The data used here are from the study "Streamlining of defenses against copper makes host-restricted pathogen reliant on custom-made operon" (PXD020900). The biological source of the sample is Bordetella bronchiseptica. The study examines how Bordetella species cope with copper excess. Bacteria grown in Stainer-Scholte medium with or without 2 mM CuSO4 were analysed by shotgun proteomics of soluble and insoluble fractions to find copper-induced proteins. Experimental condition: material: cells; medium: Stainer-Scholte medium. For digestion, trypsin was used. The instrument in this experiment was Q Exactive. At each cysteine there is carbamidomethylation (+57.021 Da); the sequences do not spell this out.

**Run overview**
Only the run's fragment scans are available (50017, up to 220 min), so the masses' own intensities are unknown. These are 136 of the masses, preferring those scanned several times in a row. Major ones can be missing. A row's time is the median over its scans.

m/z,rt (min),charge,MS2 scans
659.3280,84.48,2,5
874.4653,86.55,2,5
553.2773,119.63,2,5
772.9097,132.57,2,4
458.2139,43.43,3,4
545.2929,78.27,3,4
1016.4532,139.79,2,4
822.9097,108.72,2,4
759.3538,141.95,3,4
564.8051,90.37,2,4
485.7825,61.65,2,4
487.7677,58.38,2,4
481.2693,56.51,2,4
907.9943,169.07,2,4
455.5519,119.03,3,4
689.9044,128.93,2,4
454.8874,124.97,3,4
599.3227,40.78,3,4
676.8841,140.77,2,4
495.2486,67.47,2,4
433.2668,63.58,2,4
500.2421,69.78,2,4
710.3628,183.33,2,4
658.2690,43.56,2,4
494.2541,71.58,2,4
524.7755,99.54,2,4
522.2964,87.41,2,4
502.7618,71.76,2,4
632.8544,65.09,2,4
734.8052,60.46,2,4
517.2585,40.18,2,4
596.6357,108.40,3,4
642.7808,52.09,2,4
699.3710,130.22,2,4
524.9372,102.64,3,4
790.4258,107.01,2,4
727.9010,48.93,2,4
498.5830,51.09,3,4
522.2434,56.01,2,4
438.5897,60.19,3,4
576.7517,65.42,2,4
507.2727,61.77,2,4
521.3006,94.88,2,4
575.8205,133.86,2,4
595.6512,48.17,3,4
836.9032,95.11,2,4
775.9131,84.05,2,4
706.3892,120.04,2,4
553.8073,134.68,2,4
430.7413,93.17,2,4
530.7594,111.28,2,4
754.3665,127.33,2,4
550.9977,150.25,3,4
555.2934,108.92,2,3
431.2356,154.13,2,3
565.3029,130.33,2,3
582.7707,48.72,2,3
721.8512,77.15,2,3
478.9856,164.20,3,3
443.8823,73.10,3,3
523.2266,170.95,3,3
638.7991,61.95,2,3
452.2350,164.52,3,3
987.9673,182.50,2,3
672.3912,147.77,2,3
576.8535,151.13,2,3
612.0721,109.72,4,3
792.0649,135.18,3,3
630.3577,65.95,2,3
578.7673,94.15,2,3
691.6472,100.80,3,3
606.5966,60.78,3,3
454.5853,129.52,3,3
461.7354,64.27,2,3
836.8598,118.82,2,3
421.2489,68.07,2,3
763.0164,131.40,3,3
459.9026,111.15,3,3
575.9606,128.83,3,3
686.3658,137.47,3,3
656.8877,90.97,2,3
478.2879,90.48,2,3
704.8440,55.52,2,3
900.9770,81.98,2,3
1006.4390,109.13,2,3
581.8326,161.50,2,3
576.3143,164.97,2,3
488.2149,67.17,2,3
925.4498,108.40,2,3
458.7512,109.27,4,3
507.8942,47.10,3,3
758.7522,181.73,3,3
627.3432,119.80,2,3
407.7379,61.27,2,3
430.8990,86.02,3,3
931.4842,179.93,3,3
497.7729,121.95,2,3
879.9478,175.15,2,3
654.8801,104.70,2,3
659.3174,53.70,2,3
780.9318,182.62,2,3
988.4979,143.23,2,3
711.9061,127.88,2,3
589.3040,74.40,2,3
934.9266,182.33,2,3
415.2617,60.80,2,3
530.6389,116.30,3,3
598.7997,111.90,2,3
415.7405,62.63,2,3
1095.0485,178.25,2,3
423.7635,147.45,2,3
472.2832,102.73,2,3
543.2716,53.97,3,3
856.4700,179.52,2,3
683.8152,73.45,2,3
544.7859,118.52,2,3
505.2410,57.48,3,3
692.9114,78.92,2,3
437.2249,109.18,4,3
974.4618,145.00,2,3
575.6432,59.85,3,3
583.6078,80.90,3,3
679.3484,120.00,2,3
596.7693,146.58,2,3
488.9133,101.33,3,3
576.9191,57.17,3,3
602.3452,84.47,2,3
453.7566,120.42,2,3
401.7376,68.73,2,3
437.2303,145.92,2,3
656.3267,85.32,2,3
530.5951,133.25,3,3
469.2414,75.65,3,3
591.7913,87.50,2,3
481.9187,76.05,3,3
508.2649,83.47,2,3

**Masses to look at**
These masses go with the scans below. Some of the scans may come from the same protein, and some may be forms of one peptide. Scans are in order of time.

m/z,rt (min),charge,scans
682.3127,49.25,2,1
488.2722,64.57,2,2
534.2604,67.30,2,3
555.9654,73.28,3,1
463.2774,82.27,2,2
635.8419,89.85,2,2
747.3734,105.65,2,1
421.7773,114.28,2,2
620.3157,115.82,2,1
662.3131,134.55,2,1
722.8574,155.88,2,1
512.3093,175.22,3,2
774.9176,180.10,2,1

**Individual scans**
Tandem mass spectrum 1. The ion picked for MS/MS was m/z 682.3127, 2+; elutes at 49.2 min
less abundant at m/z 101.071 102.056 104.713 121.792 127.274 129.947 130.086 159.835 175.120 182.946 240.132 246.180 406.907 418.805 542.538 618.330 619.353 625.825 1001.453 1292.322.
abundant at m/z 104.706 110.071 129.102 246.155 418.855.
Leading candidate: not identified

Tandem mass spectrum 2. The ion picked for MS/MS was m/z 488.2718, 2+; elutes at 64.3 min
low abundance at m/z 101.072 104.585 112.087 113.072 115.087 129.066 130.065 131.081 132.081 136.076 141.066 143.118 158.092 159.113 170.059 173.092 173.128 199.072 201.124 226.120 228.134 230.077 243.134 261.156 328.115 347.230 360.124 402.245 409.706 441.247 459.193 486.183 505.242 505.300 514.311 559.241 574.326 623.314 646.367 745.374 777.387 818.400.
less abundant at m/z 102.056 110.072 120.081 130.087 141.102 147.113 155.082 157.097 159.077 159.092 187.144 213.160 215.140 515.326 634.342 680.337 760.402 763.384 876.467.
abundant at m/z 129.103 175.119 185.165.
Leading candidate: VLEESASIK
Reliability: 0.99
From: Oxidative stress regulatory protein OxyR (oxyR, A0ABR4RJ85)
Explained peaks:
y(1) 147.113
y(3) 347.230
y(5) 505.300
y(6) 634.342
y(7) 763.384
y(8) 876.467
b(2) 213.160
y(1)-H2O 129.103
y(1)-NH3 130.087
y(4)-NH3^2 201.124
y(7)-H2O 745.374
a(2) 185.165
imm(E) 102.056

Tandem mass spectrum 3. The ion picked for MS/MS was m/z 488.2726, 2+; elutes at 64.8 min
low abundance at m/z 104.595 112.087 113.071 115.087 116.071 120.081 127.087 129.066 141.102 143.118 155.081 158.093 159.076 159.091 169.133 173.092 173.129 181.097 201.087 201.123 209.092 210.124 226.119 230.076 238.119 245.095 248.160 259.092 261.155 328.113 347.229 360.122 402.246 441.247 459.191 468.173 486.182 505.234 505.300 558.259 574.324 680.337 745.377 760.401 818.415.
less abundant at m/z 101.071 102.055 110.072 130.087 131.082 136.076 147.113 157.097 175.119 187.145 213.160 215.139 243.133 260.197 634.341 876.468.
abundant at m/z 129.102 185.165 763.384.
The same precursor as scan 2. The peaks in common include scan 2's b(2), y(1), y(3), y(5), y(6), y(7) and y(8).
Leading candidate: VLEESASIK
Reliability: 0.99
From: Oxidative stress regulatory protein OxyR (oxyR, A0ABR4RJ85)
Explained peaks:
y(1) 147.113
y(2) 260.197
y(3) 347.229
y(5) 505.300
y(6) 634.341
y(7) 763.384
y(8) 876.468
b(2) 213.160
y(1)-H2O 129.102
y(1)-NH3 130.087
y(4)-NH3^2 201.123
y(7)-H2O 745.377
a(2) 185.165
imm(E) 102.055

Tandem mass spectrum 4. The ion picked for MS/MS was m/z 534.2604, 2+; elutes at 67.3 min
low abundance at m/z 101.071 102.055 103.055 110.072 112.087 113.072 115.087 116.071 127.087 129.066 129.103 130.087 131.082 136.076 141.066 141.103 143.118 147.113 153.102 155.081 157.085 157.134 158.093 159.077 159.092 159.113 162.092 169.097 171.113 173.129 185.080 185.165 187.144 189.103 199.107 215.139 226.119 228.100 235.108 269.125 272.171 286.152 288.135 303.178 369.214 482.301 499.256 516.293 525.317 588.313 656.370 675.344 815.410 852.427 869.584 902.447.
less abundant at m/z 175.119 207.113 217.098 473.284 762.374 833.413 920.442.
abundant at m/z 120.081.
Leading candidate: FSASSDGIQR
Reliability: 0.99
From: Oxidative stress regulatory protein OxyR (oxyR, A0ABR4RJ85)
Explained peaks:
y(1) 175.119
y(2) 303.178
y(4) 473.284
y(5) 588.313
y(6) 675.344
y(7) 762.374
y(8) 833.413
y(9) 920.442
b(2) 235.108
y(1)-NH3 158.093
y(2)-NH3 286.152
y(8)-H2O 815.410
b(2)-H2O 217.098
b(3)-H2O 288.135
a(2) 207.113
internal-SA-CO 131.082
internal-SA-H2O 141.066
internal-GI-CO 143.118
internal-SA 159.077
internal-GI 171.113
imm(Q) 101.071
imm(R-NH3) 112.087
imm(F) 120.081

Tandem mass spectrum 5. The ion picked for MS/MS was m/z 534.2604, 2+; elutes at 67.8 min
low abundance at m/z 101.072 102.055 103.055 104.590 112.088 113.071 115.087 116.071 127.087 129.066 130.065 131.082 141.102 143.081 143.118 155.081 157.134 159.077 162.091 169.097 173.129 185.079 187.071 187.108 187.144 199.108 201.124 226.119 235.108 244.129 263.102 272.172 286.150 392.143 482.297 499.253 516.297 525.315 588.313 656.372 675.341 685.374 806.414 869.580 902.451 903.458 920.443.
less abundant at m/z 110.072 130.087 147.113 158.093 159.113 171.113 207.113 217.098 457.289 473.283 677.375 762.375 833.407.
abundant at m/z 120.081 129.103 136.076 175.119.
Same precursor as scan 4. The peaks in common include scan 4's b(2), y(1), y(4), y(5), y(6), y(7), y(8) and y(9).
Leading candidate: FSASSDGIQR
Reliability: 0.99
From: Oxidative stress regulatory protein OxyR (oxyR, A0ABR4RJ85)
Explained peaks:
y(1) 175.119
y(4) 473.283
y(5) 588.313
y(6) 675.341
y(7) 762.375
y(8) 833.407
y(9) 920.443
b(2) 235.108
y(1)-NH3 158.093
y(2)-NH3 286.150
b(2)-H2O 217.098
a(2) 207.113
imm(Q) 101.072
imm(R-NH3) 112.088
imm(F) 120.081

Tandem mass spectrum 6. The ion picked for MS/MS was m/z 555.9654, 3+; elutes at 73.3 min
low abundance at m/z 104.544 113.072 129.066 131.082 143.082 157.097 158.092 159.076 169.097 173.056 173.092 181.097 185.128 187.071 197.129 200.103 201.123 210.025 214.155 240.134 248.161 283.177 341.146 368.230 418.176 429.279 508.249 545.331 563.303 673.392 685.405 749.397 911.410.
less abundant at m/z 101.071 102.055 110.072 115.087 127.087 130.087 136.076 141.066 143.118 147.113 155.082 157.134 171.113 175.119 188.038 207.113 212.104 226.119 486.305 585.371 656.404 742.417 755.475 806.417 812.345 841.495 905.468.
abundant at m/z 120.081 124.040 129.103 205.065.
Leading candidate: not identified

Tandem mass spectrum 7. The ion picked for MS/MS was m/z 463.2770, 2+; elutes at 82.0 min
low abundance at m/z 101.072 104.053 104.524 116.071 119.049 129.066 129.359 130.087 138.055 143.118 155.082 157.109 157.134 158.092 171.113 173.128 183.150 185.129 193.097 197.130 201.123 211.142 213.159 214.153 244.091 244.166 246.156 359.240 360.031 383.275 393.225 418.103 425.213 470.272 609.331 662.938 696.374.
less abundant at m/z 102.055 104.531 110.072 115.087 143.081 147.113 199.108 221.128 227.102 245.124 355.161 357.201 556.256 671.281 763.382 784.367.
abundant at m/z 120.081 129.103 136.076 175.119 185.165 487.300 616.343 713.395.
Leading candidate: LVPEQIAR
Reliability: 0.99
From: Oxidative stress regulatory protein OxyR (oxyR, A0ABR4RJ85)
Explained peaks:
y(1) 175.119
y(2) 246.156
y(3) 359.240
y(4) 487.300
y(5) 616.343
y(6) 713.395
y(6)^2 357.201
b(2) 213.159
y(1)-H2O 157.109
y(1)-NH3 158.092
y(4)-NH3 470.272
y(6)-NH3 696.374
a(2) 185.165
internal-PEQ 355.161
imm(Q) 101.072
imm(E) 102.055
Another precursor seems to contribute: AALDMYSR/2 at m/z 463.72, with b(2) 143.081, y(3) 425.213, y(4) 556.256, y(5) 671.281, y(6) 784.367

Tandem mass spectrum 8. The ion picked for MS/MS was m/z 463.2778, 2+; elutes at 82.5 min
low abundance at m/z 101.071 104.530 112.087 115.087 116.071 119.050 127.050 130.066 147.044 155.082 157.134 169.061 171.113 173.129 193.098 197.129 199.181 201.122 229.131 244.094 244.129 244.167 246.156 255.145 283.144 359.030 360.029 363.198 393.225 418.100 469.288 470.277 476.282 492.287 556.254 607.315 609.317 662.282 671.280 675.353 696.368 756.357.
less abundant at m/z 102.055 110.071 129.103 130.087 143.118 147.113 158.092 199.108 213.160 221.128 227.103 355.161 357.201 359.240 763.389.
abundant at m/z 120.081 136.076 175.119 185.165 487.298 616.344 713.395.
The same precursor as scan 7. Recurring here: scan 7's b(2), y(1), y(2), y(3), y(4), y(5), y(6) and y(6)^2.
Leading candidate: LVPEQIAR
Reliability: 0.99
From: Oxidative stress regulatory protein OxyR (oxyR, A0ABR4RJ85)
Explained peaks:
y(1) 175.119
y(2) 246.156
y(3) 359.240
y(4) 487.298
y(5) 616.344
y(6) 713.395
y(6)^2 357.201
b(2) 213.160
y(1)-NH3 158.092
y(2)-NH3 229.131
y(4)-H2O 469.288
y(4)-NH3 470.277
y(6)-NH3 696.368
a(2) 185.165
internal-VP 197.129
internal-PE-CO 199.108
internal-PE 227.103
internal-PEQ 355.161
imm(Q) 101.071
imm(E) 102.055
imm(R-NH3) 112.087

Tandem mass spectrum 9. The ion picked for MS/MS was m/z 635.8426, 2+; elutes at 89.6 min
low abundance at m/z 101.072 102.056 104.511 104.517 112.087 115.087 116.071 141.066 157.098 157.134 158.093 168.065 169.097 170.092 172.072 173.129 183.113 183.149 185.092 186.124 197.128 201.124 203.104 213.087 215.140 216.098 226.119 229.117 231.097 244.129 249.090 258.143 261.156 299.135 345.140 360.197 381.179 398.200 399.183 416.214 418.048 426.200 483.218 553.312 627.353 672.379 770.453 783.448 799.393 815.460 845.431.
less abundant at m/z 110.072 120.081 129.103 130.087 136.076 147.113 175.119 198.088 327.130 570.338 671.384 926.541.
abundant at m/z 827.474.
Leading candidate: GGTEVGVTPIGQR
Reliability: 0.99
From: Oxidative stress regulatory protein OxyR (oxyR, A0ABR4RJ85)
Explained peaks:
y(1) 175.119
y(3) 360.197
y(5) 570.338
y(6) 671.384
y(7) 770.453
y(8) 827.474
y(9) 926.541
b(3) 216.098
b(4) 345.140
y(1)-NH3 158.093
y(5)-NH3 553.312
b(3)-H2O 198.088
b(4)-H2O 327.130
b(5)-H2O 426.200
b(6)-H2O 483.218
internal-VG-CO 129.103
internal-VG 157.098
internal-VT-CO 173.129
internal-VT-H2O 183.113
internal-VT 201.124
internal-TE-CO 203.104
internal-TE-H2O 213.087
internal-EV 229.117
internal-TE 231.097
internal-GVT 258.143
imm(Q) 101.072
imm(E) 102.056
imm(R-NH3) 112.087

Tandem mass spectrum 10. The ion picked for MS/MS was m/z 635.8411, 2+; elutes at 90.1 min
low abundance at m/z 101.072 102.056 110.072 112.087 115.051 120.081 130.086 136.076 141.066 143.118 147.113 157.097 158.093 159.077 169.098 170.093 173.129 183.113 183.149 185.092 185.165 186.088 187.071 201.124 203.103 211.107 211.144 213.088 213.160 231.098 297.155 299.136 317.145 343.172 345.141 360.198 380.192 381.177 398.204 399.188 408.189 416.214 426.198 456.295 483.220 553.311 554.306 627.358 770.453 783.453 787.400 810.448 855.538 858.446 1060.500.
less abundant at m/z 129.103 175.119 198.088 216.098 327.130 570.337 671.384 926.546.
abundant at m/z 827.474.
Same precursor as scan 9. The peaks in common include scan 9's b(4), y(1), y(3), y(5), y(6), y(7), y(8) and y(9).
Leading candidate: GGTEVGVTPIGQR
Reliability: 0.99
From: Oxidative stress regulatory protein OxyR (oxyR, A0ABR4RJ85)
Explained peaks:
y(1) 175.119
y(3) 360.198
y(5) 570.337
y(6) 671.384
y(7) 770.453
y(8) 827.474
y(9) 926.546
b(2) 115.051
b(3) 216.098
b(4) 345.141
y(1)-NH3 158.093
y(3)-NH3 343.172
y(5)-NH3 553.311
y(8)-NH3 810.448
b(3)-H2O 198.088
b(4)-H2O 327.130
b(5)-H2O 426.198
b(6)-H2O 483.220
a(4) 317.145
internal-VG-CO 129.103
internal-GT-H2O 141.066
internal-VG 157.097
internal-GT 159.077
internal-VT-CO 173.129
internal-VT-H2O 183.113
internal-PI-CO 183.149
internal-GQ 186.088
internal-VT 201.124
internal-TE-CO 203.103
internal-PI 211.144
internal-TE-H2O 213.088
internal-TE 231.098
imm(Q) 101.072
imm(E) 102.056
imm(R-NH3) 112.087

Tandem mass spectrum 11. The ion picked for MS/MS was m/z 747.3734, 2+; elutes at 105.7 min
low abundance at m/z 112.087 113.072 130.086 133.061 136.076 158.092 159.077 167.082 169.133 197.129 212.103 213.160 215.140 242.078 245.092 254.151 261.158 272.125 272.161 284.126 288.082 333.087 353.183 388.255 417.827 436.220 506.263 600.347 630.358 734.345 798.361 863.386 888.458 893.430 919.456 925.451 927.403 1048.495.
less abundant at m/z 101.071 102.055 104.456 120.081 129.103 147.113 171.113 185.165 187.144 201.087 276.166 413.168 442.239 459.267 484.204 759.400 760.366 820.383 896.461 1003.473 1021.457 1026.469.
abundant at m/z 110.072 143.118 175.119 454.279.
Leading candidate: not identified

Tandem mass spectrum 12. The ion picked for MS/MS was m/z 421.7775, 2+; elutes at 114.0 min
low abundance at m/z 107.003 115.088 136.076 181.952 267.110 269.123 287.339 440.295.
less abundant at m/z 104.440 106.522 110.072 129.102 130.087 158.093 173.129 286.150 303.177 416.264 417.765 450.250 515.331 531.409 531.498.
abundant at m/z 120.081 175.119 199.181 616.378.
Leading candidate: unknown

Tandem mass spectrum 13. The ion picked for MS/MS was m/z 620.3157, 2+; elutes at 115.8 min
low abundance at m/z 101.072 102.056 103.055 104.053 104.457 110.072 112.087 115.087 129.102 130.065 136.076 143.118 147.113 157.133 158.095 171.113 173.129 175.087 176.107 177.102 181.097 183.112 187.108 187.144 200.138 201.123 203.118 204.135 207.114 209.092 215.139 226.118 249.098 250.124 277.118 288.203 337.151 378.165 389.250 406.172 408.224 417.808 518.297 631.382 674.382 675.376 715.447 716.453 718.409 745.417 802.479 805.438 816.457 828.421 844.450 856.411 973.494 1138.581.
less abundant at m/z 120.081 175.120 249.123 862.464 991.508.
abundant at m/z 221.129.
Leading candidate: TFEGSSLETIR
Reliability: 0.99
From: Oxidative stress regulatory protein OxyR (oxyR, A0ABR4RJ85)
Explained peaks:
y(1) 175.120
y(2) 288.203
y(3) 389.250
y(4) 518.297
y(5) 631.382
y(6) 718.409
y(7) 805.438
y(8) 862.464
y(9) 991.508
y(10) 1138.581
b(2) 249.123
b(3) 378.165
y(1)-NH3 158.095
y(8)-H2O 844.450
y(9)-H2O 973.494
a(2) 221.129
internal-SL-CO 173.129
internal-SL-H2O 183.112
internal-TI-CO 187.144
internal-SL 201.123
internal-TI 215.139
internal-FE 277.118
imm(E) 102.056
imm(R-NH3) 112.087
imm(F) 120.081

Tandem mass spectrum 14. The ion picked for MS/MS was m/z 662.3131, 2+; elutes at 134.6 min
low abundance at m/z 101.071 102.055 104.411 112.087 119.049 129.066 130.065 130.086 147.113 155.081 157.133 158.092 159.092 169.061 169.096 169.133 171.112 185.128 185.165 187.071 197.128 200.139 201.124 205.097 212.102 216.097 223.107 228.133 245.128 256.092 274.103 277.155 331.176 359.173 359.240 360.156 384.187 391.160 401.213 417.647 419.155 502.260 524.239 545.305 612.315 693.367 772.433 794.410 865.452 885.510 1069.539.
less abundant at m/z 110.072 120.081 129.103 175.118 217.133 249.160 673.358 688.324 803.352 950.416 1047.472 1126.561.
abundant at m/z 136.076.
Leading candidate: YLPFDGETPER
Reliability: 0.99
From: Oxidative stress regulatory protein OxyR (oxyR, A0ABR4RJ85)
Explained peaks:
y(1) 175.118
y(3) 401.213
y(4) 502.260
y(6) 688.324
y(7) 803.352
y(8) 950.416
y(9) 1047.472
y(9)^2 524.239
b(2) 277.155
y(1)-NH3 158.092
y(3)-NH3 384.187
a(2) 249.160
internal-PF-CO 217.133
internal-PF 245.128
internal-PFD 360.156
imm(E) 102.055
imm(R-NH3) 112.087
imm(F) 120.081
imm(Y) 136.076
Another precursor seems to contribute: EGSYLVQADLAR/2 at m/z 661.34, with b(2) 187.071, b(3) 274.103, y(3) 359.240, y(5) 545.305, y(6) 673.358, y(7) 772.433, y(8) 885.510

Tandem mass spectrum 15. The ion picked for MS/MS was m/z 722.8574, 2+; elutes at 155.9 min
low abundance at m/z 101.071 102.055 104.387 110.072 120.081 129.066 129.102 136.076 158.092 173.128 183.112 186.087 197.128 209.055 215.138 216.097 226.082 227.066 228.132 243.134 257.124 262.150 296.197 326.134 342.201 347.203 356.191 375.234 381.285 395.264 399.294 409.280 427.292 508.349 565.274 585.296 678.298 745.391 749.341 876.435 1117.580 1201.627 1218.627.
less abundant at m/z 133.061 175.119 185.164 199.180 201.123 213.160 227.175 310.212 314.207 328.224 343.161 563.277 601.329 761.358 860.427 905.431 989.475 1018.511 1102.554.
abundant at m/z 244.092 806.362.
Leading candidate: DQVLEVCPELSR
Reliability: 0.99
From: Oxidative stress regulatory protein OxyR (oxyR, A0ABR4RJ85)
Explained peaks:
y(1) 175.119
y(2) 262.150
y(3) 375.234
y(5) 601.329
y(6) 761.358
y(7) 860.427
y(8) 989.475
y(9) 1102.554
y(10) 1201.627
b(2) 244.092
b(3) 343.161
y(1)-NH3 158.092
b(2)-H2O 226.082
b(2)-NH3 227.066
b(3)-NH3 326.134
a(2) 216.097
internal-VLE 342.201
imm(Q) 101.071
imm(E) 102.055
Another precursor seems to contribute: ILTVLVGADSEATR/2 at m/z 722.90, with b(2) 227.175, b(3) 328.224, y(3) 347.203, b(4) 427.292, y(5) 563.277, y(7) 749.341, y(8) 806.362, y(9) 905.431, y(10) 1018.511, y(11) 1117.580, y(12) 1218.627

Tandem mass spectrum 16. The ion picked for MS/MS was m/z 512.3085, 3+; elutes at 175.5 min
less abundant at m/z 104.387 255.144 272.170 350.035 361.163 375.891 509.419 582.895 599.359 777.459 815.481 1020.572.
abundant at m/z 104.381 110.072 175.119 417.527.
Leading candidate: VGVIHTIGPYLLPR
Reliability: 0.85
From: Oxidative stress regulatory protein OxyR (oxyR, A0ABR4RJ85)
Explained peaks:
y(1) 175.119
y(2) 272.170
y(7) 815.481
b(8) 777.459
y(2)-NH3 255.144
imm(H) 110.072

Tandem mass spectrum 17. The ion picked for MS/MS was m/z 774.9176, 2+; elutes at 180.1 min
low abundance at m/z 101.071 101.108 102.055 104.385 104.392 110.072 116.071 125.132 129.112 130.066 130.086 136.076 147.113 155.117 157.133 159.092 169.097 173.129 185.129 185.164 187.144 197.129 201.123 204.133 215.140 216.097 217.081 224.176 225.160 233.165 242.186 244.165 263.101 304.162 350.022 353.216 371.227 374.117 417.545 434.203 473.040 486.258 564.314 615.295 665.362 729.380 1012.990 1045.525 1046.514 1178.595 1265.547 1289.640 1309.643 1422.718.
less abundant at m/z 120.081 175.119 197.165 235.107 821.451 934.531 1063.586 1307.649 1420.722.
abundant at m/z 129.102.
Leading candidate: KLEDELGVTLFER
Reliability: 0.99
From: Oxidative stress regulatory protein OxyR (oxyR, A0ABR4RJ85)
Explained peaks:
y(1) 175.119
y(2) 304.162
y(4) 564.314
y(5) 665.362
y(7) 821.451
y(8) 934.531
y(9) 1063.586
y(10) 1178.595
y(11) 1307.649
y(12) 1420.722
b(2) 242.186
b(3) 371.227
b(4) 486.258
b(5) 615.295
y(3)-NH3 434.203
y(11)-H2O 1289.640
b(2)-H2O 224.176
b(2)-NH3 225.160
b(3)-H2O 353.216
a(1) 101.108
internal-VT-CO 173.129
internal-TL-CO 187.144
internal-TL-H2O 197.129
internal-VT 201.123
internal-TL 215.140
internal-EDE 374.117
imm(E) 102.055
imm(F) 120.081
imm(R) 129.112

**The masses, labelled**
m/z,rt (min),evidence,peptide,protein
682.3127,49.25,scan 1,unknown,-
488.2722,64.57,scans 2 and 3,VLEESASIK,oxyR
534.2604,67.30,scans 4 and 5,FSASSDGIQR,oxyR
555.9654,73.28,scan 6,unknown,-
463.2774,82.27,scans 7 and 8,LVPEQIAR,oxyR
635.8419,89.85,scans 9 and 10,GGTEVGVTPIGQR,oxyR
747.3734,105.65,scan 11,unknown,-
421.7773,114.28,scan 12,unknown,-
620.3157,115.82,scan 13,TFEGSSLETIR,oxyR
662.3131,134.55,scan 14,YLPFDGETPER,oxyR
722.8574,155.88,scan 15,DQVLEVCPELSR,oxyR
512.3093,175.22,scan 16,VGVIHTIGPYLLPR,oxyR
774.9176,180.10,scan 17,KLEDELGVTLFER,oxyR

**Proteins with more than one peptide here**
- Scans 2, 3, 4, 5, 7, 8, 9, 10, 13, 14, 15, 16 and 17: 9 peptides of Oxidative stress regulatory protein OxyR (oxyR, A0ABR4RJ85). These scans cover residues 38-63, 71-79, 95-116, 202-234 and 263-273 of its 317 residues.